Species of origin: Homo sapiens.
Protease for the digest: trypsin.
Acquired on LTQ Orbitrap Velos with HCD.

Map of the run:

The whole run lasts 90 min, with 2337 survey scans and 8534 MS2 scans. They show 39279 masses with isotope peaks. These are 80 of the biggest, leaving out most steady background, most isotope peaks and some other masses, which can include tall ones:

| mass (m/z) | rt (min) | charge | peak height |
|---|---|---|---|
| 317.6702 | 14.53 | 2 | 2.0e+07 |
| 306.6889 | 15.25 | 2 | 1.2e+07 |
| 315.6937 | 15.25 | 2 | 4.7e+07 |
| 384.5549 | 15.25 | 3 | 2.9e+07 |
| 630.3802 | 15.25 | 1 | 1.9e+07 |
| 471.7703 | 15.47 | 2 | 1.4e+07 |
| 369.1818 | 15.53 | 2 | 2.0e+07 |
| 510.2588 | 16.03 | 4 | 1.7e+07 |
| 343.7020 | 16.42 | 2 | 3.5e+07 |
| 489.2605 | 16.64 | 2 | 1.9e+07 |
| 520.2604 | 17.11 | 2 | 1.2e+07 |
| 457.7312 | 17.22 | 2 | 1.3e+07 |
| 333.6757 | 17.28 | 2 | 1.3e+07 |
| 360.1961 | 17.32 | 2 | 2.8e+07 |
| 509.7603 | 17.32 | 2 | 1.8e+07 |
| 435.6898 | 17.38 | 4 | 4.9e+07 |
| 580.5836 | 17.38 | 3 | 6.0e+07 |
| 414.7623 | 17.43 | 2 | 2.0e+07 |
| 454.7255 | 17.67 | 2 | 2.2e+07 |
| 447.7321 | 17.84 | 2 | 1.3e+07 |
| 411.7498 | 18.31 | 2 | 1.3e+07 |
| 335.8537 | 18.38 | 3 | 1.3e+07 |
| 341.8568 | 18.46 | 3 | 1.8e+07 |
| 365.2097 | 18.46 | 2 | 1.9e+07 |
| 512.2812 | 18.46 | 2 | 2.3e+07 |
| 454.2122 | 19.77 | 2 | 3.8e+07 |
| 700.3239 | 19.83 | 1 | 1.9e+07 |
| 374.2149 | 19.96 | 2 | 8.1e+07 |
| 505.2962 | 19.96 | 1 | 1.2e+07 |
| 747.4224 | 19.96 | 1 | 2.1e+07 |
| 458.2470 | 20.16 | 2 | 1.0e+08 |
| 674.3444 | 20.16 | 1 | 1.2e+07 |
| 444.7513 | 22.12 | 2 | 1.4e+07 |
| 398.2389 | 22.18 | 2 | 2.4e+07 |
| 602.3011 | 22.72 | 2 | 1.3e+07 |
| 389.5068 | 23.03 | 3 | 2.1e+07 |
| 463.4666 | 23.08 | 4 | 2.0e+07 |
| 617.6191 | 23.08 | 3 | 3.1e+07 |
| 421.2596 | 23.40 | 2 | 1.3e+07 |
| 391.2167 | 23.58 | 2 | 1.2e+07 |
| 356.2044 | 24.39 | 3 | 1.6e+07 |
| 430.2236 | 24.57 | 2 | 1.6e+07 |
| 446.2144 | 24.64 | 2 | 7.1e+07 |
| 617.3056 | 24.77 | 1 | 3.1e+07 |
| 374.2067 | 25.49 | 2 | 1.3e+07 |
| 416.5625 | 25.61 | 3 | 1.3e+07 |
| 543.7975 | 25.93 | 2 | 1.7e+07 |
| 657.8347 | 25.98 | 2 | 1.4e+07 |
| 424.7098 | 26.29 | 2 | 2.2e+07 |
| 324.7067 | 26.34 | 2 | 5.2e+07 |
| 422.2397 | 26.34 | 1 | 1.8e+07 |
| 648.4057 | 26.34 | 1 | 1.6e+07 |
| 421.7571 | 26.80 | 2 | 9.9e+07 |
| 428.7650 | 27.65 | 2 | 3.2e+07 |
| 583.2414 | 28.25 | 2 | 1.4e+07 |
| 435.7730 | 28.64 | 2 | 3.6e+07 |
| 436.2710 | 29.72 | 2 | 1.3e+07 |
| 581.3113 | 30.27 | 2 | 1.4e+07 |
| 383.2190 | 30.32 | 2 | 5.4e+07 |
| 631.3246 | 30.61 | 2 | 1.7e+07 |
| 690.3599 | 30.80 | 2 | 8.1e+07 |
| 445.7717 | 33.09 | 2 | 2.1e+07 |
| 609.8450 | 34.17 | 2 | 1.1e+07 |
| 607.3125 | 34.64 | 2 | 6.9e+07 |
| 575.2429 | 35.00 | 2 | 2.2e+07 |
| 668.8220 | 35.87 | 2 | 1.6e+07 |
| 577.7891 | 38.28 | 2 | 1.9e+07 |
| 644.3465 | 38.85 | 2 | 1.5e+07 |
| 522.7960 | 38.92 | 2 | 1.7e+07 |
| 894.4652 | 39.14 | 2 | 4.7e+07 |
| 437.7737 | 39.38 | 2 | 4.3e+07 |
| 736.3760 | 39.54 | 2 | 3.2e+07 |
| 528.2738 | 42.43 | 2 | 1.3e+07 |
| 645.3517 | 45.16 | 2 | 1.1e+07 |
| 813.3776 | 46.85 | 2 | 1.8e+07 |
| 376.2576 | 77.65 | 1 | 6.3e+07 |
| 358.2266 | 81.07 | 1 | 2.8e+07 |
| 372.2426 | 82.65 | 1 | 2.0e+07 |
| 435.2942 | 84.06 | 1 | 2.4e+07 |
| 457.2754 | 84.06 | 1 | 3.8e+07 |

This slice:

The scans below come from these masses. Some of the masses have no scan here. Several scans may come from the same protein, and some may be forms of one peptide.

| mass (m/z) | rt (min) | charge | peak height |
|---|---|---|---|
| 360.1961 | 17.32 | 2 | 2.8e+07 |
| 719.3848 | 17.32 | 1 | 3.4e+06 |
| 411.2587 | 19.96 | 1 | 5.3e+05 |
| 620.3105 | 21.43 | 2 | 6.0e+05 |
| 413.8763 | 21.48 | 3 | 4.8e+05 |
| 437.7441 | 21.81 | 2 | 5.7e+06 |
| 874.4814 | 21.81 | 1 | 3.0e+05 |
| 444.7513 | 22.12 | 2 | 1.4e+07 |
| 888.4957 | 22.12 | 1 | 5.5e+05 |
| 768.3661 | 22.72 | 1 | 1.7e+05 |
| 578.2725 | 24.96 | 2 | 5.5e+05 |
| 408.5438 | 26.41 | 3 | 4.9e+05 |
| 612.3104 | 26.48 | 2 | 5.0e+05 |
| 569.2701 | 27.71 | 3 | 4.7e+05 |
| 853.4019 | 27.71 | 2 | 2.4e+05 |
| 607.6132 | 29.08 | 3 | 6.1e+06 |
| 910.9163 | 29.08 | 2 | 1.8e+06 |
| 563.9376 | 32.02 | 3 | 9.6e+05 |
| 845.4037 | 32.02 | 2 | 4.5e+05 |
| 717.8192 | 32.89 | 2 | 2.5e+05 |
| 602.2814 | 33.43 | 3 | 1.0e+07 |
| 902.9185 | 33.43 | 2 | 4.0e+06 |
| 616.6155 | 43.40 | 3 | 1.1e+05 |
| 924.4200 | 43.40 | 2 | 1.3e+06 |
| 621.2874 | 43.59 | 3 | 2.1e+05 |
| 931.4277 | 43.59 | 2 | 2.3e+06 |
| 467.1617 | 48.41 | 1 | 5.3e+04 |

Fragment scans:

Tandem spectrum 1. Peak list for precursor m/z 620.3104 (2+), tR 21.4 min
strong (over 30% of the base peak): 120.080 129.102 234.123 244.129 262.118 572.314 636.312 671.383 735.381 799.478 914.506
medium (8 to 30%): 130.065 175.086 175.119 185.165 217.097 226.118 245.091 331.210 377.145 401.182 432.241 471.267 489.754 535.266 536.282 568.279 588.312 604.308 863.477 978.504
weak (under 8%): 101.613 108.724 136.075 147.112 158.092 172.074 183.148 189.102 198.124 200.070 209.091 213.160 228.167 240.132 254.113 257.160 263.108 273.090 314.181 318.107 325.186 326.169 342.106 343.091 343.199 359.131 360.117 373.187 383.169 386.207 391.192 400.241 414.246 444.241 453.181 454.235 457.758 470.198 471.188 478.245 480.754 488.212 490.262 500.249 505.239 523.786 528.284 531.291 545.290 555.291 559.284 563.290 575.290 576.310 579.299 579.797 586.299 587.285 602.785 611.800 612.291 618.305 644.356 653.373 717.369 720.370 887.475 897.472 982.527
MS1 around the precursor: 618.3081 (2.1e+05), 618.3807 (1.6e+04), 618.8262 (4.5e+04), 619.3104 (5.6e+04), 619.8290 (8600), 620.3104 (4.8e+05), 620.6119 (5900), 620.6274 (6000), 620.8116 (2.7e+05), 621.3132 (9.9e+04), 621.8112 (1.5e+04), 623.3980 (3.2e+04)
Ion assignments:
m/z 175.119: y1 +R
m/z 331.210: y3 +GV
m/z 478.245: y4 +M[Oxidation]
m/z 535.266: y5 +G
m/z 636.312: y6 +T
m/z 735.381: y7 +V
m/z 863.477: y8 +K
m/z 432.241: y8^2
m/z 978.504: y9 +D
m/z 489.754: y9^2
m/z 563.290: y10^2 +F
m/z 262.118: b2 +NF
m/z 377.145: b3 +D
m/z 505.239: b4 +K
m/z 604.308: b5 +V
m/z 158.092: y1-NH3
m/z 257.160: y2-NH3
m/z 314.181: y3-NH3
m/z 414.246: y4-CH4SO
m/z 471.267: y5-CH4SO
m/z 572.314: y6-CH4SO
m/z 618.305: y6-H2O
m/z 671.383: y7-CH4SO
m/z 717.369: y7-H2O
m/z 799.478: y8-CH4SO
m/z 400.241: y8-CH4SO^2
m/z 914.506: y9-CH4SO
m/z 457.758: y9-CH4SO^2
m/z 480.754: y9-H2O^2
m/z 531.291: y10-CH4SO^2
m/z 245.091: b2-NH3
m/z 359.131: b3-H2O
m/z 360.117: b3-NH3
m/z 488.212: b4-NH3
m/z 586.299: b5-H2O
m/z 587.285: b5-NH3
m/z 234.123: a2
m/z 576.310: a5
m/z 588.312: parent-CH4SO^2
m/z 611.800: parent-NH3^2
m/z 244.129: internal-DK
m/z 343.199: internal-DKV
m/z 444.241: internal-DKVT
m/z 490.262: internal-FDKV
m/z 120.080: imm(F)
Suggested sequence: NFDKVTGM[Oxidation]GVR
P(correct): 0.99

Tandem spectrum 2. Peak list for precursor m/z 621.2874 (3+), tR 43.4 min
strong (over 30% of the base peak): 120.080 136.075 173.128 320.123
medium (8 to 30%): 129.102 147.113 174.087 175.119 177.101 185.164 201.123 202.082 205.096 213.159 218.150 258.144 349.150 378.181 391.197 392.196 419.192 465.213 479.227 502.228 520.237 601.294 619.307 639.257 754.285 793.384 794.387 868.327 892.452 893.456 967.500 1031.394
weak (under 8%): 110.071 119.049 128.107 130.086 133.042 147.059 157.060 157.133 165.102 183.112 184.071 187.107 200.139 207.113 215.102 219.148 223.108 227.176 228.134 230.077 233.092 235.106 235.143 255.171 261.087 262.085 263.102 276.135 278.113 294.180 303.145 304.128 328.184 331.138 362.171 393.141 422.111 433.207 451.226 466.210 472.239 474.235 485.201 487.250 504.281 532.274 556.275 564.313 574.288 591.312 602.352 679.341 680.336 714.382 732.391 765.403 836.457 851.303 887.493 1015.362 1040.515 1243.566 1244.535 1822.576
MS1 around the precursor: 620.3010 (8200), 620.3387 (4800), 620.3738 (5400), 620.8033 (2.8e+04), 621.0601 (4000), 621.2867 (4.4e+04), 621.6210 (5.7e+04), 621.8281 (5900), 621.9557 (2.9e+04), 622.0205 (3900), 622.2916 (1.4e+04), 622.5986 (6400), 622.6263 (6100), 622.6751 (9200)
Ion assignments:
m/z 147.113: y1 +K
m/z 218.150: y2 +A
m/z 378.181: y3 +C[Carbamidomethyl]
m/z 465.213: y4 +S
m/z 639.257: y5 +C[Propionamide]
m/z 754.285: y6 +D
m/z 868.327: y7 +N
m/z 1031.394: y8 +Y
m/z 201.123: b2 +SL
m/z 258.144: b3 +G
m/z 520.237: b5 +FD
m/z 619.307: b6 +V
m/z 732.391: b7 +I
m/z 129.102: y1-H2O
m/z 130.086: y1-NH3
m/z 200.139: y2-H2O
m/z 851.303: y7-NH3
m/z 183.112: b2-H2O
m/z 502.228: b5-H2O
m/z 601.294: b6-H2O
m/z 714.382: b7-H2O
m/z 173.128: a2
m/z 591.312: a6
m/z 177.101: internal-GF-CO
m/z 185.164: internal-VI-CO
m/z 187.107: internal-DV-CO
m/z 202.082: internal-ND-CO
m/z 205.096: internal-GF
m/z 213.159: internal-VI
m/z 215.102: internal-DV
m/z 230.077: internal-ND
m/z 235.106: internal-FD-CO
m/z 262.085: internal-C[Propionamide]S
m/z 263.102: internal-FD
m/z 278.113: internal-YN
m/z 320.123: internal-GFD
m/z 328.184: internal-DVI
m/z 362.171: internal-FDV
m/z 393.141: internal-YND
m/z 419.192: internal-GFDV
m/z 433.207: internal-LGFD
m/z 120.080: imm(F)
m/z 133.042: imm(C(cam))
m/z 136.075: imm(Y)
Suggested sequence: SLGFDVIVYNDC[Propionamide]SC[Carbamidomethyl]AK
P(correct): 0.90

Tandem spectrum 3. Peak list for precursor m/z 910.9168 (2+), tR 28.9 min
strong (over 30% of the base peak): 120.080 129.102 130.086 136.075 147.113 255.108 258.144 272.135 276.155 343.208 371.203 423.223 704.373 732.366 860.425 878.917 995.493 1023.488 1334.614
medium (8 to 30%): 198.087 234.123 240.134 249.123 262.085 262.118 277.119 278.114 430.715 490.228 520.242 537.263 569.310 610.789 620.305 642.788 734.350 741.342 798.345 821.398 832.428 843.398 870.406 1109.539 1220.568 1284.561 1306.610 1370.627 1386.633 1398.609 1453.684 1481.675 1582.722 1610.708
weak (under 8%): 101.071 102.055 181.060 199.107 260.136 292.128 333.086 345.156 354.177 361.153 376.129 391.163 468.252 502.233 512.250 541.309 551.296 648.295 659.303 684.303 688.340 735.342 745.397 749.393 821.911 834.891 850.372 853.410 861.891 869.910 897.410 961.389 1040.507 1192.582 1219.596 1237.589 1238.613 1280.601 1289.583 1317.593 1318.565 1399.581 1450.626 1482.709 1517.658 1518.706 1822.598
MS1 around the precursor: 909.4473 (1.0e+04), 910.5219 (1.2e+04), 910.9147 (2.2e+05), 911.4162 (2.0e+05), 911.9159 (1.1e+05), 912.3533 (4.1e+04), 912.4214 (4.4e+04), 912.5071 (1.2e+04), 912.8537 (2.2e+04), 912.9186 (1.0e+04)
Ion assignments:
m/z 147.113: y1 +K
m/z 276.155: y2 +E
m/z 423.223: y3 +F
m/z 537.263: y4 +N
m/z 684.303: y5 +M[Oxidation]
m/z 798.345: y6 +N
m/z 1450.626: y11
m/z 853.410: y13^2 +RV
m/z 272.135: b2 +DR
m/z 371.203: b3 +V
m/z 468.252: b4 +P
m/z 569.310: b5 +T
m/z 732.366: b6 +Y
m/z 860.425: b7 +Q
m/z 430.715: b7^2
m/z 1023.488: b8 +Y
m/z 512.250: b8^2
m/z 1284.561: b10 +NM[Oxidation]
m/z 642.788: b10^2
m/z 1398.609: b11 +N
m/z 129.102: y1-H2O
m/z 130.086: y1-NH3
m/z 258.144: y2-H2O
m/z 520.242: y4-NH3
m/z 620.305: y5-CH4SO
m/z 734.350: y6-CH4SO
m/z 897.410: y7-CH4SO
m/z 1289.583: y10-CH4SO
m/z 1386.633: y11-CH4SO
m/z 821.398: y13-CH4SO^2
m/z 255.108: b2-NH3
m/z 354.177: b3-NH3
m/z 551.296: b5-H2O
m/z 843.398: b7-NH3
m/z 1220.568: b10-CH4SO
m/z 1334.614: b11-CH4SO
m/z 1481.675: b12-CH4SO
m/z 343.208: a3
m/z 541.309: a5
m/z 704.373: a6
m/z 832.428: a7
m/z 995.493: a8
m/z 878.917: parent-CH4SO^2
m/z 199.107: internal-PT
m/z 234.123: internal-NF-CO
m/z 249.123: internal-FE-CO
m/z 262.085: internal-NM[Oxidation]
m/z 262.118: internal-NF
m/z 277.119: internal-FE
m/z 278.114: internal-YN
m/z 292.128: internal-YQ
m/z 376.129: internal-NM[Oxidation]N
m/z 391.163: internal-NFE
m/z 490.228: internal-PTYQ
m/z 101.071: imm(Q)
m/z 102.055: imm(E)
m/z 120.080: imm(F)
m/z 136.075: imm(Y)
Suggested sequence: DRVPTYQYNM[Oxidation]NFEK
P(correct): 0.99

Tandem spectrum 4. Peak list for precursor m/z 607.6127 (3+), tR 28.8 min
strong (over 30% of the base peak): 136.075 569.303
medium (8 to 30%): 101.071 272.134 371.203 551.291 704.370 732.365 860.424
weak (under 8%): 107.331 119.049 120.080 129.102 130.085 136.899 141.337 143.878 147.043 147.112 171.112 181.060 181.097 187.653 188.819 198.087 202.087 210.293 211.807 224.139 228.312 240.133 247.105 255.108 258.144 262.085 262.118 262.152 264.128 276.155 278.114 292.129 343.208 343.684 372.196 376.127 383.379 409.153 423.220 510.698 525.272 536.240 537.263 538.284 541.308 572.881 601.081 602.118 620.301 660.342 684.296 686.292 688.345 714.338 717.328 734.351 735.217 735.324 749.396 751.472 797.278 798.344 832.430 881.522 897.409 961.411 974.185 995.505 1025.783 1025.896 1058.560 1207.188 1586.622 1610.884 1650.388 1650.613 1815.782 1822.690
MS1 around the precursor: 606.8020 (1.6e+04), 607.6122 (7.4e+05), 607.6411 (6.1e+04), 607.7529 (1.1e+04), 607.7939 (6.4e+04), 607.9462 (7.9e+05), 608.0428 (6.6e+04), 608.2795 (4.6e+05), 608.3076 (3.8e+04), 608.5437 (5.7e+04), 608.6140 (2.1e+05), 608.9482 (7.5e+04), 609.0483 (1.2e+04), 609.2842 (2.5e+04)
Same neutral mass as scan 3, in a different charge state and at about the same time. Recurring here: scan 3's b6, b7, y1, y2, y3, y4, y5 and y6.
Ion assignments:
m/z 147.112: y1 +K
m/z 276.155: y2 +E
m/z 423.220: y3 +F
m/z 537.263: y4 +N
m/z 684.296: y5 +M[Oxidation]
m/z 798.344: y6 +N
m/z 961.411: y7 +Y
m/z 272.134: b2 +DR
m/z 371.203: b3 +V
m/z 569.303: b5 +PT
m/z 732.365: b6 +Y
m/z 860.424: b7 +Q
m/z 129.102: y1-H2O
m/z 130.085: y1-NH3
m/z 258.144: y2-H2O
m/z 620.301: y5-CH4SO
m/z 897.409: y7-CH4SO
m/z 255.108: b2-NH3
m/z 551.291: b5-H2O
m/z 343.208: a3
m/z 541.308: a5
m/z 704.370: a6
m/z 832.430: a7
m/z 262.085: internal-NM[Oxidation]
m/z 262.118: internal-NF
m/z 278.114: internal-YN
m/z 292.129: internal-YQ
m/z 376.127: internal-NM[Oxidation]N
m/z 409.153: internal-M[Oxidation]NF
m/z 101.071: imm(Q)
m/z 120.080: imm(F)
m/z 136.075: imm(Y)
Suggested sequence: DRVPTYQYNM[Oxidation]NFEK
P(correct): 0.99

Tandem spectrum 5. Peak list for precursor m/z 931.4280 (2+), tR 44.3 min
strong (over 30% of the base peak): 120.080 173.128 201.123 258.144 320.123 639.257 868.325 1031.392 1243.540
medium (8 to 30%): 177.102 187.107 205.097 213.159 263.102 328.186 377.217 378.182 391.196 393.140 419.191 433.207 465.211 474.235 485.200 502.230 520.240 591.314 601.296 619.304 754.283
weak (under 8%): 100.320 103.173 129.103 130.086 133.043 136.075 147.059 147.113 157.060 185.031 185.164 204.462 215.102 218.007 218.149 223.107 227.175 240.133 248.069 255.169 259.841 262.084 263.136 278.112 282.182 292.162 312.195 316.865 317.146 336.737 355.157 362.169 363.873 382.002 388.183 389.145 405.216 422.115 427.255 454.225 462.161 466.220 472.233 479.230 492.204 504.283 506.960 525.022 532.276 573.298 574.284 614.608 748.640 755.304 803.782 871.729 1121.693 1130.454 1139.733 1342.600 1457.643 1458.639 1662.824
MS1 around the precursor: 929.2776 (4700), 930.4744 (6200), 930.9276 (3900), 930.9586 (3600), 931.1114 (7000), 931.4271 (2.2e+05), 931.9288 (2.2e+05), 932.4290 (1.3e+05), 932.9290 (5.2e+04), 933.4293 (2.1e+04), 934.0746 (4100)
The same neutral mass as scan 2, at another charge. The peaks in common include that scan's y1, y2, y3, y4, y5, y6, y7 and y8.
Ion assignments:
m/z 147.113: y1 +K
m/z 218.149: y2 +A
m/z 378.182: y3 +C[Carbamidomethyl]
m/z 465.211: y4 +S
m/z 639.257: y5 +C[Propionamide]
m/z 754.283: y6 +D
m/z 868.325: y7 +N
m/z 1031.392: y8 +Y
m/z 1130.454: y9 +V
m/z 1243.540: y10 +I
m/z 1342.600: y11 +V
m/z 1457.643: y12 +D
m/z 201.123: b2 +SL
m/z 258.144: b3 +G
m/z 405.216: b4 +F
m/z 520.240: b5 +D
m/z 619.304: b6 +V
m/z 129.103: y1-H2O
m/z 130.086: y1-NH3
m/z 240.133: b3-H2O
m/z 502.230: b5-H2O
m/z 601.296: b6-H2O
m/z 173.128: a2
m/z 377.217: a4
m/z 591.314: a6
m/z 177.102: internal-GF-CO
m/z 185.164: internal-VI-CO
m/z 187.107: internal-DV-CO
m/z 205.097: internal-GF
m/z 213.159: internal-VI
m/z 215.102: internal-DV
m/z 248.069: internal-SC[Carbamidomethyl]
m/z 262.084: internal-C[Propionamide]S
m/z 263.102: internal-FD
m/z 278.112: internal-YN
m/z 320.123: internal-GFD
m/z 328.186: internal-DVI
m/z 362.169: internal-FDV
m/z 393.140: internal-YND
m/z 419.191: internal-GFDV
m/z 422.115: internal-C[Propionamide]SC[Carbamidomethyl]
m/z 427.255: internal-DVIV
m/z 433.207: internal-LGFD
m/z 492.204: internal-VYND
m/z 120.080: imm(F)
m/z 133.043: imm(C(cam))
m/z 136.075: imm(Y)
m/z 1458.639: y12 iso1
Suggested sequence: SLGFDVIVYNDC[Propionamide]SC[Carbamidomethyl]AK
P(correct): 0.90

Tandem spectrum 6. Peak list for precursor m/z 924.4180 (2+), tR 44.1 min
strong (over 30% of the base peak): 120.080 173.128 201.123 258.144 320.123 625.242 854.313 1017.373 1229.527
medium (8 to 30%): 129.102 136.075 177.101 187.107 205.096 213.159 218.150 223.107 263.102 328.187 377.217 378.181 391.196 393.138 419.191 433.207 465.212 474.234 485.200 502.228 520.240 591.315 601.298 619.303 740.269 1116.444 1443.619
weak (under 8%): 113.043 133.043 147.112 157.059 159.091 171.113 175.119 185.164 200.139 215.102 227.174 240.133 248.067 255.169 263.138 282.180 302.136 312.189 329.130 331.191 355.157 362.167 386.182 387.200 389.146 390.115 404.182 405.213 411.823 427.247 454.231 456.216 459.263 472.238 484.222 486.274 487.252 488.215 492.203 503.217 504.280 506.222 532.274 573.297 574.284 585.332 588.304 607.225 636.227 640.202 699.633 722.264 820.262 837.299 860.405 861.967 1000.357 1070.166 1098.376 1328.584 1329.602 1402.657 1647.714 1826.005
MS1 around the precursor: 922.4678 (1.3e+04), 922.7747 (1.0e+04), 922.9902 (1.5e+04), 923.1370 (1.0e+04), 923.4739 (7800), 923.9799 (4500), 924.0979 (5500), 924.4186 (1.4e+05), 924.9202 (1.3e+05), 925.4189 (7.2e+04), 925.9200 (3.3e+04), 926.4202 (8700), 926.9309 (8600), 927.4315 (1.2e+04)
Compared with scan 2, the neutral mass is about 14.02 Da lighter. The peaks in common include that scan's b2, b3, b5, b6, y1, y2, y3 and y4. Shifted by that mass: that scan's y5 to 625.242, y6 to 740.269, y7 to 854.313, y8 to 1017.373.
Ion assignments:
m/z 147.112: y1 +K
m/z 218.150: y2 +A
m/z 378.181: y3 +C[Carbamidomethyl]
m/z 465.212: y4 +S
m/z 625.242: y5 +C[Carbamidomethyl]
m/z 740.269: y6 +D
m/z 854.313: y7 +N
m/z 1017.373: y8 +Y
m/z 1116.444: y9 +V
m/z 1229.527: y10 +I
m/z 1328.584: y11 +V
m/z 1443.619: y12 +D
m/z 1647.714: y14 +GF
m/z 201.123: b2 +SL
m/z 258.144: b3 +G
m/z 405.213: b4 +F
m/z 520.240: b5 +D
m/z 619.303: b6 +V
m/z 129.102: y1-H2O
m/z 200.139: y2-H2O
m/z 722.264: y6-H2O
m/z 1000.357: y8-NH3
m/z 240.133: b3-H2O
m/z 387.200: b4-H2O
m/z 502.228: b5-H2O
m/z 601.298: b6-H2O
m/z 173.128: a2
m/z 377.217: a4
m/z 591.315: a6
m/z 171.113: internal-LG
m/z 177.101: internal-GF-CO
m/z 185.164: internal-VI-CO
m/z 187.107: internal-DV-CO
m/z 205.096: internal-GF
m/z 213.159: internal-VI
m/z 215.102: internal-DV
m/z 263.102: internal-FD
m/z 263.138: internal-VY
m/z 320.123: internal-GFD
m/z 328.187: internal-DVI
m/z 393.138: internal-YND
m/z 419.191: internal-GFDV
m/z 433.207: internal-LGFD
m/z 120.080: imm(F)
m/z 133.043: imm(C(cam))
m/z 136.075: imm(Y)
Suggested sequence: SLGFDVIVYNDC[Carbamidomethyl]SC[Carbamidomethyl]AK
P(correct): 0.99

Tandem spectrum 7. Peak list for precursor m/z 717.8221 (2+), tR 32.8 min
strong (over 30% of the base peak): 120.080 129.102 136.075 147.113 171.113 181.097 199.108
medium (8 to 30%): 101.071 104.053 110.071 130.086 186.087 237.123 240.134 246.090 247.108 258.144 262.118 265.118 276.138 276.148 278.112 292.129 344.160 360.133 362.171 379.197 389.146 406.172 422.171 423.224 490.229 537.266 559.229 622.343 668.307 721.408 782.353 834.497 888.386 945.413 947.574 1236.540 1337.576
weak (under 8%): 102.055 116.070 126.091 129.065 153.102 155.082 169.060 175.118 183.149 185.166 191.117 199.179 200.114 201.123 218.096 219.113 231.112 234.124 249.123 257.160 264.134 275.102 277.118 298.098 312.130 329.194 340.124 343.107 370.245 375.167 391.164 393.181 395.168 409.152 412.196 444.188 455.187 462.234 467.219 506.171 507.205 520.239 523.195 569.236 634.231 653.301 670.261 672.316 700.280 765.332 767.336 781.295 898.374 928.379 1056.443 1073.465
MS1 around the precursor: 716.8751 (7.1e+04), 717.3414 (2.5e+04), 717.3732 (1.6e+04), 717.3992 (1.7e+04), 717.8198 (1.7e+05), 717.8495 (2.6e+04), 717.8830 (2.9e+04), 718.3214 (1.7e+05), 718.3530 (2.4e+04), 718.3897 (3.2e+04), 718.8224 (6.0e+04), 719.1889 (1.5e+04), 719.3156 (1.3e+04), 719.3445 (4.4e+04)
Against scan 4, this peptide measures about 386.19 Da lighter. The peaks in common include scan 4's y1, y3 and y4.
Ion assignments:
m/z 147.113: y1 +K
m/z 423.224: y3 +FE
m/z 537.266: y4 +N
m/z 668.307: y5 +M
m/z 782.353: y6 +N
m/z 945.413: y7 +Y
m/z 1073.465: y8 +Q
m/z 1236.540: y9 +Y
m/z 1337.576: y10 +T
m/z 199.108: b2 +PT
m/z 362.171: b3 +Y
m/z 490.229: b4 +Q
m/z 767.336: b6 +YN
m/z 898.374: b7 +M
m/z 129.102: y1-H2O
m/z 130.086: y1-NH3
m/z 258.144: y2-H2O
m/z 520.239: y4-NH3
m/z 928.379: y7-NH3
m/z 1056.443: y8-NH3
m/z 181.097: b2-H2O
m/z 344.160: b3-H2O
m/z 171.113: a2
m/z 462.234: a4
m/z 218.096: internal-NM-CO
m/z 234.124: internal-NF-CO
m/z 237.123: internal-TY-CO
m/z 246.090: internal-NM
m/z 247.108: internal-TY-H2O
m/z 249.123: internal-FE-CO
m/z 262.118: internal-NF
m/z 264.134: internal-YQ-CO
m/z 265.118: internal-TY
m/z 277.118: internal-FE
m/z 278.112: internal-YN
m/z 292.129: internal-YQ
m/z 360.133: internal-NMN
m/z 391.164: internal-NFE
m/z 406.172: internal-QYN
m/z 409.152: internal-YNM
m/z 507.205: internal-NMNF
m/z 523.195: internal-YNMN
m/z 569.236: internal-YQYN
m/z 101.071: imm(Q)
m/z 102.055: imm(E)
m/z 104.053: imm(M)
m/z 120.080: imm(F)
m/z 136.075: imm(Y)
Suggested sequence: PTYQYNMNFEK
P(correct): 0.99

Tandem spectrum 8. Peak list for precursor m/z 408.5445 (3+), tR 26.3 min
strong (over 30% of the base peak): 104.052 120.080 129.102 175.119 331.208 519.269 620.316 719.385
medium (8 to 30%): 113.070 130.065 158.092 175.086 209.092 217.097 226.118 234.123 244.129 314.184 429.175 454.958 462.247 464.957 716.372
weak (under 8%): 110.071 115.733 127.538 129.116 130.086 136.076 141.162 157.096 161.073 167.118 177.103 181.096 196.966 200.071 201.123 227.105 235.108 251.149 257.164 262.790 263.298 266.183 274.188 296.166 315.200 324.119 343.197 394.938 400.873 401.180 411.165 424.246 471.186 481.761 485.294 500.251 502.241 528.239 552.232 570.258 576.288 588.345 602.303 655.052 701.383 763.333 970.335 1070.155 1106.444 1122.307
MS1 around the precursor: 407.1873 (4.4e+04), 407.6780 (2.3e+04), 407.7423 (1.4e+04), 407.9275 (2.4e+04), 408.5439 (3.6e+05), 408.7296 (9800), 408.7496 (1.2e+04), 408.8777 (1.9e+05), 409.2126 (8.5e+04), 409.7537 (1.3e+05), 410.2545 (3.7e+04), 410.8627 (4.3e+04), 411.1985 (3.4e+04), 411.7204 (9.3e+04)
Compared with scan 1, this peptide measures about 15.99 Da lighter. Shared peaks include that scan's y1 and y3. Shifted by that mass, divided by the ion's charge: that scan's y4 to 462.247, y5 to 519.269, y6 to 620.316, y7 to 719.385, y8^2 to 424.246.
Ion assignments:
m/z 175.119: y1 +R
m/z 274.188: y2 +V
m/z 331.208: y3 +G
m/z 462.247: y4 +M
m/z 519.269: y5 +G
m/z 620.316: y6 +T
m/z 719.385: y7 +V
m/z 424.246: y8^2 +K
m/z 481.761: y9^2 +D
m/z 158.092: y1-NH3
m/z 314.184: y3-NH3
m/z 502.241: y5-NH3
m/z 602.303: y6-H2O
m/z 234.123: a2
m/z 129.102: internal-GV-CO
m/z 157.096: internal-GV
m/z 201.123: internal-VT
m/z 244.129: internal-DK
m/z 343.197: internal-DKV
m/z 104.052: imm(M)
m/z 120.080: imm(F)
Suggested sequence: NFDKVTGMGVR
P(correct): 0.99

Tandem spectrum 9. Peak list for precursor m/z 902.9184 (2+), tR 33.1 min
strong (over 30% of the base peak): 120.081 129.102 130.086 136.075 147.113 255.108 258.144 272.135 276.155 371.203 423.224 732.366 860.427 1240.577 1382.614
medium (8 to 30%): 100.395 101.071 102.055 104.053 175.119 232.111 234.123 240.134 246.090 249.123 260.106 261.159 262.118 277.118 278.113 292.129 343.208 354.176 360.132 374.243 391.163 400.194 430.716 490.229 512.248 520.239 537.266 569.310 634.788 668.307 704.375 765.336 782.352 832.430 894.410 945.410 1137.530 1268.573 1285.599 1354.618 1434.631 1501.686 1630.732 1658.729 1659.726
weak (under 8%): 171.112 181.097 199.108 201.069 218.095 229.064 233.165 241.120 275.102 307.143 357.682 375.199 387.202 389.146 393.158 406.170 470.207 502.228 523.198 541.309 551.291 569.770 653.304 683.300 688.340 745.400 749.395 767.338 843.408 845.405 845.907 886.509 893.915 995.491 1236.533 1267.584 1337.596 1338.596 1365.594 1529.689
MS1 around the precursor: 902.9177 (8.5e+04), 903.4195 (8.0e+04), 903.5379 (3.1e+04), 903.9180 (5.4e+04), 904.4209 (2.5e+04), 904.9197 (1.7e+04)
Against scan 4, this peptide measures about 15.99 Da lighter. The peaks in common include that scan's b2, b3, b6, b7, y1, y2, y3 and y4. Moved by the same mass: scan 4's y5 to 668.307, y6 to 782.352, y7 to 945.410.
Ion assignments:
m/z 147.113: y1 +K
m/z 276.155: y2 +E
m/z 423.224: y3 +F
m/z 537.266: y4 +N
m/z 668.307: y5 +M
m/z 782.352: y6 +N
m/z 945.410: y7 +Y
m/z 1236.533: y9 +YQ
m/z 1434.631: y11 +PT
m/z 845.405: y13^2 +RV
m/z 272.135: b2 +DR
m/z 371.203: b3 +V
m/z 732.366: b6 +PTY
m/z 860.427: b7 +Q
m/z 430.716: b7^2
m/z 512.248: b8^2 +Y
m/z 1137.530: b9 +N
m/z 1268.573: b10 +M
m/z 634.788: b10^2
m/z 1382.614: b11 +N
m/z 1529.689: b12 +F
m/z 1658.729: b13 +E
m/z 129.102: y1-H2O
m/z 130.086: y1-NH3
m/z 258.144: y2-H2O
m/z 520.239: y4-NH3
m/z 255.108: b2-NH3
m/z 354.176: b3-NH3
m/z 551.291: b5-H2O
m/z 1365.594: b11-NH3
m/z 683.300: b11-NH3^2
m/z 343.208: a3
m/z 704.375: a6
m/z 832.430: a7
m/z 1240.577: a10
m/z 1354.618: a11
m/z 1501.686: a12
m/z 1630.732: a13
m/z 893.915: parent-H2O^2
m/z 894.410: parent-NH3^2
m/z 171.112: internal-PT-CO
m/z 181.097: internal-PT-H2O
m/z 199.108: internal-PT
m/z 218.095: internal-NM-CO
m/z 234.123: internal-NF-CO
m/z 246.090: internal-NM
m/z 249.123: internal-FE-CO
m/z 262.118: internal-NF
m/z 277.118: internal-FE
m/z 278.113: internal-YN
m/z 292.129: internal-YQ
m/z 360.132: internal-NMN
m/z 391.163: internal-NFE
m/z 393.158: internal-MNF
m/z 406.170: internal-QYN
m/z 490.229: internal-PTYQ
m/z 523.198: internal-YNMN
m/z 767.338: internal-PTYQYN
m/z 101.071: imm(Q)
m/z 102.055: imm(E)
m/z 104.053: imm(M)
m/z 120.081: imm(F)
m/z 136.075: imm(Y)
m/z 845.907: y13^2 iso1
m/z 1659.726: b13 iso1
Suggested sequence: DRVPTYQYNMNFEK
P(correct): 0.99

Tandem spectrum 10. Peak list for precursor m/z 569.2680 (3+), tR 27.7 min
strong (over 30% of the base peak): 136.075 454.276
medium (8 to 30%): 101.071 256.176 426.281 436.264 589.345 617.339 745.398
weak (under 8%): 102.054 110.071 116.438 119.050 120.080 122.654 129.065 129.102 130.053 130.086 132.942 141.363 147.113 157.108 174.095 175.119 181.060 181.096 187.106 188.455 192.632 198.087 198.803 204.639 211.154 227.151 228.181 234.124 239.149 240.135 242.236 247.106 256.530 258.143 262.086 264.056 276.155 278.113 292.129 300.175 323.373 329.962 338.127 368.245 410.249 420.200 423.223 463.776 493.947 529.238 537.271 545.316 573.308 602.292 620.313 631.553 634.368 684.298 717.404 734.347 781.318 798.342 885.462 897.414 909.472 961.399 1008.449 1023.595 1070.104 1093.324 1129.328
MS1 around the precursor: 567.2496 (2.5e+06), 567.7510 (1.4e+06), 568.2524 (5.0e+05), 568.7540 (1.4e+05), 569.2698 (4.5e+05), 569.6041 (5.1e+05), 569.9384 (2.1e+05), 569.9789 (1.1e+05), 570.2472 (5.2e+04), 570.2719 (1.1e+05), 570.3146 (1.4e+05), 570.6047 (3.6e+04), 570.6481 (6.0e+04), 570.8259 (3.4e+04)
Relative to scan 4, this peptide measures about 115.03 Da lighter. The peaks in common include that scan's y1, y2, y3, y4, y5, y6 and y7. Moved by the same mass: scan 4's b3 to 256.176 (b2 here), b5 to 454.276 (b4 here), b6 to 617.339 (b5 here), b7 to 745.398 (b6 here).
Ion assignments:
m/z 147.113: y1 +K
m/z 276.155: y2 +E
m/z 423.223: y3 +F
m/z 537.271: y4 +N
m/z 684.298: y5 +M[Oxidation]
m/z 798.342: y6 +N
m/z 961.399: y7 +Y
m/z 256.176: b2 +RV
m/z 454.276: b4 +PT
m/z 617.339: b5 +Y
m/z 745.398: b6 +Q
m/z 129.102: y1-H2O
m/z 130.086: y1-NH3
m/z 258.143: y2-H2O
m/z 734.347: y6-CH4SO
m/z 781.318: y6-NH3
m/z 897.414: y7-CH4SO
m/z 239.149: b2-NH3
m/z 120.080: b2-NH3^2
m/z 436.264: b4-H2O
m/z 228.181: a2
m/z 426.281: a4
m/z 589.345: a5
m/z 717.404: a6
m/z 262.086: internal-NM[Oxidation]
m/z 278.113: internal-YN
m/z 292.129: internal-YQ
m/z 101.071: imm(Q)
m/z 102.054: imm(E)
m/z 136.075: imm(Y)
Suggested sequence: RVPTYQYNM[Oxidation]NFEK
P(correct): 0.99

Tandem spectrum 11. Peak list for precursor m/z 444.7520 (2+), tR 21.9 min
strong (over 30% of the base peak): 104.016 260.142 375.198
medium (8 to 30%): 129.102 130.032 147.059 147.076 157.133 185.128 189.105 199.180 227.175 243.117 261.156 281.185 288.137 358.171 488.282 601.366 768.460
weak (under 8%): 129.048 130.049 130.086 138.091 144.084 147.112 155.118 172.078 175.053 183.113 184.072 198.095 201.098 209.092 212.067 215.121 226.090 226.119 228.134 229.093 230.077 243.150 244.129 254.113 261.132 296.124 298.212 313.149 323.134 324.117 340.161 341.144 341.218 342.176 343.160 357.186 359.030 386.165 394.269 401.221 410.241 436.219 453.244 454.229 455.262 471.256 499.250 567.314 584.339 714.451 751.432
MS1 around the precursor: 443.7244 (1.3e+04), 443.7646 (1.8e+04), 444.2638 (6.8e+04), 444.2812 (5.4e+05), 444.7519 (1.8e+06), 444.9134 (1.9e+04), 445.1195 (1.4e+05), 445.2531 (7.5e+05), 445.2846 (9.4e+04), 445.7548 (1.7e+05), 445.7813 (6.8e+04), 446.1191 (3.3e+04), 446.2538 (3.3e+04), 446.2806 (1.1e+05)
Ion assignments:
m/z 147.112: y1 +K
m/z 261.156: y2 +N
m/z 375.198: y3 +N
m/z 488.282: y4 +I
m/z 601.366: y5 +I
m/z 714.451: y6 +I
m/z 288.137: b2 +C[Propionamide]I
m/z 401.221: b3 +I
m/z 129.102: y1-H2O
m/z 130.086: y1-NH3
m/z 244.129: y2-NH3
m/z 357.186: y3-H2O
m/z 358.171: y3-NH3
m/z 471.256: y4-NH3
m/z 584.339: y5-NH3
m/z 147.059: a1
m/z 260.142: a2
m/z 199.180: internal-II-CO
m/z 201.098: internal-NN-CO
m/z 227.175: internal-II
m/z 228.134: internal-IN
m/z 229.093: internal-NN
m/z 341.218: internal-IIN
m/z 342.176: internal-INN
m/z 455.262: internal-IINN
Suggested sequence: C[Propionamide]IIINNK
P(correct): 0.90

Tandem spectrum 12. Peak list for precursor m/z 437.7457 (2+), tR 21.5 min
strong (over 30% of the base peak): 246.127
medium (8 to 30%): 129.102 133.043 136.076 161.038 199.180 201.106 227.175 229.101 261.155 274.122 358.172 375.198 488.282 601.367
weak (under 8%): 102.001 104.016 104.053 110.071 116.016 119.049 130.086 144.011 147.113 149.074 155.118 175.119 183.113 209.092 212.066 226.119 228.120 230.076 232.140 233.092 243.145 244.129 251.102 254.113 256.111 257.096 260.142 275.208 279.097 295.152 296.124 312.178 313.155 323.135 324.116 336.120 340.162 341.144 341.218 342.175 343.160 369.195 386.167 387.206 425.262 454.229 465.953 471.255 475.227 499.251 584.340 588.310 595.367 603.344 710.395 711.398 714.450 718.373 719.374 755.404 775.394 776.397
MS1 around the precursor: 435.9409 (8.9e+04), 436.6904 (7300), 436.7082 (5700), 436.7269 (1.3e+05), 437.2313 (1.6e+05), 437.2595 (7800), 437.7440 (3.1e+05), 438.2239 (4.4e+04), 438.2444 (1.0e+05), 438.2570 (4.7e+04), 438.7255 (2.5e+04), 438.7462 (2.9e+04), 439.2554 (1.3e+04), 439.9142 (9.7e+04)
Relative to scan 11, this peptide measures about 14.01 Da lighter. Shared peaks include scan 11's y1, y2, y3, y4, y5 and y6. Moved by the same mass: scan 11's b2 to 274.122, b3 to 387.206.
Ion assignments:
m/z 147.113: y1 +K
m/z 261.155: y2 +N
m/z 375.198: y3 +N
m/z 488.282: y4 +I
m/z 601.367: y5 +I
m/z 714.450: y6 +I
m/z 274.122: b2 +C[Carbamidomethyl]I
m/z 387.206: b3 +I
m/z 129.102: y1-H2O
m/z 130.086: y1-NH3
m/z 243.145: y2-H2O
m/z 244.129: y2-NH3
m/z 358.172: y3-NH3
m/z 471.255: y4-NH3
m/z 584.340: y5-NH3
m/z 256.111: b2-H2O
m/z 369.195: b3-H2O
m/z 133.043: a1
m/z 246.127: a2
m/z 199.180: internal-II-CO
m/z 227.175: internal-II
m/z 341.218: internal-IIN
m/z 342.175: internal-INN
Suggested sequence: C[Carbamidomethyl]IIINNK
P(correct): 0.99

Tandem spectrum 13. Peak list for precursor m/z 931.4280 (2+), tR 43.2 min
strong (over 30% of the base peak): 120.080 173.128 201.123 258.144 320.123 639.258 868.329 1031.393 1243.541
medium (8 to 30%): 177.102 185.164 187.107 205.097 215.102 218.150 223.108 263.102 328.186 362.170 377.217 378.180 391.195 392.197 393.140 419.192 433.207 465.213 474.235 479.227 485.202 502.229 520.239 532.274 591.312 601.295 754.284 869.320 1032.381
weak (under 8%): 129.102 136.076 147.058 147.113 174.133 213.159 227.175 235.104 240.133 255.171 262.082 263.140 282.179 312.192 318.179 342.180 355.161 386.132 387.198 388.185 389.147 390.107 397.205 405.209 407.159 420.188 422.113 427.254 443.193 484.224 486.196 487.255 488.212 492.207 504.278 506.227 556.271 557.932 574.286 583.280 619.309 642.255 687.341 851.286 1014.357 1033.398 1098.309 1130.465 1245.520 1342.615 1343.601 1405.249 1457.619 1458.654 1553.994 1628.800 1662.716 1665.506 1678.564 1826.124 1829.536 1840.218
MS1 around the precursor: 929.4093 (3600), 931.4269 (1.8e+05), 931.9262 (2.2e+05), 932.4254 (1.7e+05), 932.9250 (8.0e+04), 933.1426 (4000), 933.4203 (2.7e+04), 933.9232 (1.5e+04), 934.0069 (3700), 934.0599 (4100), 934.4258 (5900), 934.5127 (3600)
Same precursor as scan 5. A modification may sit on another residue here, which would move the fragments between the two sites. Recurring here: scan 5's y2, y5, y6, y7, y8, y9, y10 and y11.
Ion assignments:
m/z 147.113: y1 +K
m/z 218.150: y2 +A
m/z 392.197: y3 +C[Propionamide]
m/z 479.227: y4 +S
m/z 639.258: y5 +C[Carbamidomethyl]
m/z 754.284: y6 +D
m/z 868.329: y7 +N
m/z 1031.393: y8 +Y
m/z 1130.465: y9 +V
m/z 1243.541: y10 +I
m/z 1342.615: y11 +V
m/z 201.123: b2 +SL
m/z 258.144: b3 +G
m/z 405.209: b4 +F
m/z 520.239: b5 +D
m/z 619.309: b6 +V
m/z 129.102: y1-H2O
m/z 1014.357: y8-NH3
m/z 240.133: b3-H2O
m/z 387.198: b4-H2O
m/z 502.229: b5-H2O
m/z 601.295: b6-H2O
m/z 173.128: a2
m/z 377.217: a4
m/z 591.312: a6
m/z 177.102: internal-GF-CO
m/z 185.164: internal-VI-CO
m/z 187.107: internal-DV-CO
m/z 205.097: internal-GF
m/z 213.159: internal-VI
m/z 215.102: internal-DV
m/z 263.102: internal-FD
m/z 263.140: internal-VY
m/z 318.179: internal-LGF
m/z 320.123: internal-GFD
m/z 328.186: internal-DVI
m/z 362.170: internal-FDV
m/z 390.107: internal-NDC[Carbamidomethyl]
m/z 393.140: internal-YND
m/z 419.192: internal-GFDV
m/z 422.113: internal-C[Carbamidomethyl]SC[Propionamide]
m/z 427.254: internal-DVIV
m/z 433.207: internal-LGFD
m/z 492.207: internal-VYND
m/z 120.080: imm(F)
m/z 136.076: imm(Y)
m/z 174.133: a2 iso1
Suggested sequence: SLGFDVIVYNDC[Carbamidomethyl]SC[Propionamide]AK
P(correct): 0.90

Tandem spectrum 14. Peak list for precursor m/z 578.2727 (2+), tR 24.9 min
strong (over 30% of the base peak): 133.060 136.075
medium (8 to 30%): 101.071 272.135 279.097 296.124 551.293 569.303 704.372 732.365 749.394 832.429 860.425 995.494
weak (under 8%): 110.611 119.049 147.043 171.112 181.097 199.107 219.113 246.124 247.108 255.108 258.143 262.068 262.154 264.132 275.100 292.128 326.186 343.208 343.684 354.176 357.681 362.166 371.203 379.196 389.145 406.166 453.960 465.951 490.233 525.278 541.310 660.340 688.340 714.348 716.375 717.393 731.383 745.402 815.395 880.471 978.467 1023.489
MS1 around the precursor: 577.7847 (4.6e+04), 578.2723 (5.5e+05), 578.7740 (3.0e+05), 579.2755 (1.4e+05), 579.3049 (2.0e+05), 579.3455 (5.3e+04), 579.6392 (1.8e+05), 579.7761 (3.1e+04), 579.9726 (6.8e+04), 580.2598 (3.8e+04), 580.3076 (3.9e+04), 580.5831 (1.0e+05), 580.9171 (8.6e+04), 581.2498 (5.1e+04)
Relative to scan 9, the neutral mass is about 649.29 Da lighter. Recurring here: scan 9's b2, b3, b6 and b7. Moved by the same mass: scan 9's y6 to 133.060 (y1 here), y7 to 296.124 (y2 here).
Ion assignments:
m/z 133.060: y1 +N
m/z 296.124: y2 +Y
m/z 272.135: b2 +DR
m/z 371.203: b3 +V
m/z 569.303: b5 +PT
m/z 732.365: b6 +Y
m/z 860.425: b7 +Q
m/z 1023.489: b8 +Y
m/z 279.097: y2-NH3
m/z 255.108: b2-NH3
m/z 354.176: b3-NH3
m/z 551.293: b5-H2O
m/z 357.681: b6-H2O^2
m/z 343.208: a3
m/z 541.310: a5
m/z 704.372: a6
m/z 832.429: a7
m/z 995.494: a8
m/z 171.112: internal-PT-CO
m/z 181.097: internal-PT-H2O
m/z 199.107: internal-PT
m/z 264.132: internal-YQ-CO
m/z 292.128: internal-YQ
m/z 490.233: internal-PTYQ
m/z 101.071: imm(Q)
m/z 136.075: imm(Y)
Suggested sequence: DRVPTYQYN
P(correct): 0.99

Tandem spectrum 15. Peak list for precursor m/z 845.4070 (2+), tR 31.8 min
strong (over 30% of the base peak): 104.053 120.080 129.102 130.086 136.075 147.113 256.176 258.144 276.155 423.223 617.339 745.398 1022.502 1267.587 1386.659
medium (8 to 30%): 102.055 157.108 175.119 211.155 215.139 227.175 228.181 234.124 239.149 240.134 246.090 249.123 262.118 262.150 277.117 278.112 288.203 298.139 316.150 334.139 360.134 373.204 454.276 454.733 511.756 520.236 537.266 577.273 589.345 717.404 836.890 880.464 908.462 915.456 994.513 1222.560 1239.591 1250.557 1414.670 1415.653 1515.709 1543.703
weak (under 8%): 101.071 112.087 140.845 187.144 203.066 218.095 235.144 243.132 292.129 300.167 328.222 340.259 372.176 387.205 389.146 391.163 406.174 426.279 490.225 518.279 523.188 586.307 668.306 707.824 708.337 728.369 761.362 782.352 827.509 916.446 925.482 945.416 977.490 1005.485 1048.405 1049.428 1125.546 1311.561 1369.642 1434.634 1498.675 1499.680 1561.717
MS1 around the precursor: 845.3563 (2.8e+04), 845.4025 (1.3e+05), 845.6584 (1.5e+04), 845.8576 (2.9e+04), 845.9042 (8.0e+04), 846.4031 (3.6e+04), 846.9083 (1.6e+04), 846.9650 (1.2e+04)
Relative to scan 10, the neutral mass is about 15.98 Da lighter. Shared peaks include scan 10's b2, b4, b5, b6, y1, y2, y3 and y4. Shifted by that mass: scan 10's y5 to 668.306, y6 to 782.352, y7 to 945.416.
Ion assignments:
m/z 147.113: y1 +K
m/z 276.155: y2 +E
m/z 423.223: y3 +F
m/z 537.266: y4 +N
m/z 668.306: y5 +M
m/z 782.352: y6 +N
m/z 945.416: y7 +Y
m/z 1434.634: y11
m/z 256.176: b2 +RV
m/z 454.276: b4 +PT
m/z 617.339: b5 +Y
m/z 745.398: b6 +Q
m/z 373.204: b6^2
m/z 908.462: b7 +Y
m/z 454.733: b7^2
m/z 1022.502: b8 +N
m/z 511.756: b8^2
m/z 577.273: b9^2 +M
m/z 1267.587: b10 +N
m/z 1543.703: b12 +FE
m/z 129.102: y1-H2O
m/z 130.086: y1-NH3
m/z 258.144: y2-H2O
m/z 520.236: y4-NH3
m/z 239.149: b2-NH3
m/z 728.369: b6-NH3
m/z 1005.485: b8-NH3
m/z 1250.557: b10-NH3
m/z 228.181: a2
m/z 426.279: a4
m/z 589.345: a5
m/z 717.404: a6
m/z 880.464: a7
m/z 994.513: a8
m/z 1239.591: a10
m/z 1515.709: a12
m/z 836.890: parent-NH3^2
m/z 218.095: internal-NM-CO
m/z 234.124: internal-NF-CO
m/z 246.090: internal-NM
m/z 249.123: internal-FE-CO
m/z 262.118: internal-NF
m/z 277.117: internal-FE
m/z 278.112: internal-YN
m/z 292.129: internal-YQ
m/z 360.134: internal-NMN
m/z 391.163: internal-NFE
m/z 406.174: internal-QYN
m/z 490.225: internal-PTYQ
m/z 101.071: imm(Q)
m/z 102.055: imm(E)
m/z 104.053: imm(M)
m/z 112.087: imm(R-NH3)
m/z 120.080: imm(F)
m/z 136.075: imm(Y)
Suggested sequence: RVPTYQYNMNFEK
P(correct): 0.99

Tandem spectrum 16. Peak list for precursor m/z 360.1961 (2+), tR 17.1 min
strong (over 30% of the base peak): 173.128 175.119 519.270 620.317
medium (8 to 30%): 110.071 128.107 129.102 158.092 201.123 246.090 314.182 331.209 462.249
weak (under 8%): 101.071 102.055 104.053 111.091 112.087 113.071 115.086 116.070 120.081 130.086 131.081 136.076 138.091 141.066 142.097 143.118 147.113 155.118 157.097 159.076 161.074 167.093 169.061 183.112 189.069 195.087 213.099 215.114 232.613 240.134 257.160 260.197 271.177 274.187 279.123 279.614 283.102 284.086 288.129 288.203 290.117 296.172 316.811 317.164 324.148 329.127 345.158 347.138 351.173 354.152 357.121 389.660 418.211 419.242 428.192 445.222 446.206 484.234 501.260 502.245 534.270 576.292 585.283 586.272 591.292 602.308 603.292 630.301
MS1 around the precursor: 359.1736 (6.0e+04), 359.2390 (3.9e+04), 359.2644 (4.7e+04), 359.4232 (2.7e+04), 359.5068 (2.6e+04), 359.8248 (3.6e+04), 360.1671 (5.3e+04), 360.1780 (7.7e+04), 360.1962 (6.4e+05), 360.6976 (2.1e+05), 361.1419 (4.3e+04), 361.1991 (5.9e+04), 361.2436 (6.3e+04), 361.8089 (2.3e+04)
Relative to scan 8, this peptide measures about 504.23 Da lighter. Recurring here: scan 8's y1, y2, y3, y4, y5 and y6.
Ion assignments:
m/z 175.119: y1 +R
m/z 274.187: y2 +V
m/z 331.209: y3 +G
m/z 462.249: y4 +M
m/z 519.270: y5 +G
m/z 620.317: y6 +T
m/z 201.123: b2 +VT
m/z 446.206: b5 +GMG
m/z 158.092: y1-NH3
m/z 257.160: y2-NH3
m/z 314.182: y3-NH3
m/z 445.222: y4-NH3
m/z 502.245: y5-NH3
m/z 602.308: y6-H2O
m/z 603.292: y6-NH3
m/z 183.112: b2-H2O
m/z 240.134: b3-H2O
m/z 428.192: b5-H2O
m/z 173.128: a2
m/z 418.211: a5
m/z 129.102: internal-GV-CO
m/z 131.081: internal-TG-CO
m/z 141.066: internal-TG-H2O
m/z 157.097: internal-GV
m/z 159.076: internal-TG
m/z 161.074: internal-GM-CO
m/z 189.069: internal-GM
m/z 246.090: internal-GMG
m/z 290.117: internal-TGM
m/z 345.158: internal-GMGV
m/z 347.138: internal-TGMG
m/z 104.053: imm(M)
m/z 112.087: imm(R-NH3)
Suggested sequence: VTGMGVR
P(correct): 0.99

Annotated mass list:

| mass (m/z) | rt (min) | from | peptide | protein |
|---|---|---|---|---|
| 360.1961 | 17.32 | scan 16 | VTGMGVR | CASP7 |
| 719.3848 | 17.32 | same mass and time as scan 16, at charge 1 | VTGMGVR | CASP7 |
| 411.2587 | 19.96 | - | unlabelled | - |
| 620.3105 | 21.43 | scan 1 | NFDKVTGM[Oxidation]GVR | CASP7 |
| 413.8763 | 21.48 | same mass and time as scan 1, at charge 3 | NFDKVTGM[Oxidation]GVR | CASP7 |
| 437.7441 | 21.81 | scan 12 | C[Carbamidomethyl]IIINNK | CASP7 (or a close relative) |
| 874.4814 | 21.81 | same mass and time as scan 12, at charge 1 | C[Carbamidomethyl]IIINNK | CASP7 (or a close relative) |
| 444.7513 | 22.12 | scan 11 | C[Propionamide]IIINNK | CASP7 (or a close relative) |
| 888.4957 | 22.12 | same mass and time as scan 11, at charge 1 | C[Propionamide]IIINNK | CASP7 (or a close relative) |
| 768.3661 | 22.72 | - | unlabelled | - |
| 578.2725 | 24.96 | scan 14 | DRVPTYQYN | CASP7 |
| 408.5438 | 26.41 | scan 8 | NFDKVTGMGVR | CASP7 |
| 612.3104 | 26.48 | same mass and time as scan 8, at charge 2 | NFDKVTGMGVR | CASP7 |
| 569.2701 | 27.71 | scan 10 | RVPTYQYNM[Oxidation]NFEK | CASP7 |
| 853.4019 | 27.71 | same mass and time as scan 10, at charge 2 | RVPTYQYNM[Oxidation]NFEK | CASP7 |
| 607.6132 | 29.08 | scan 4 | DRVPTYQYNM[Oxidation]NFEK | CASP7 |
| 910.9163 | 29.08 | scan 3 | DRVPTYQYNM[Oxidation]NFEK | CASP7 |
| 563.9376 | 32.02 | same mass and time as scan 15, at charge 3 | RVPTYQYNMNFEK | CASP7 |
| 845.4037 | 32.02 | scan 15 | RVPTYQYNMNFEK | CASP7 |
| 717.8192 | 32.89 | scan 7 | PTYQYNMNFEK | CASP7 |
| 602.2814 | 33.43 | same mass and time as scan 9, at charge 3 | DRVPTYQYNMNFEK | CASP7 |
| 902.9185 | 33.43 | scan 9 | DRVPTYQYNMNFEK | CASP7 |
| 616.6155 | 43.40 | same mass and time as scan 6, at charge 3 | SLGFDVIVYNDC[Carbamidomethyl]SC[Carbamidomethyl]AK | CASP7 |
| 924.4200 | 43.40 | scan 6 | SLGFDVIVYNDC[Carbamidomethyl]SC[Carbamidomethyl]AK | CASP7 |
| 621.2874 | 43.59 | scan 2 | SLGFDVIVYNDC[Propionamide]SC[Carbamidomethyl]AK | CASP7 |
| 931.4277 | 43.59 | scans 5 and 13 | SLGFDVIVYNDC[Propionamide]SC[Carbamidomethyl]AK | CASP7 |
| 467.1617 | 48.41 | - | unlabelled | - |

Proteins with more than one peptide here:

- Scans 1, 2, 3, 4, 5, 6, 7, 8, 9, 10, 11, 12, 13, 14, 15 and 16: 8 peptides of Caspase-7 (CASP7, P55210). These scans cover residues 53-66, 70-87 and 103-118 of its 303 residues. 1 of the peptides could also come from a close relative.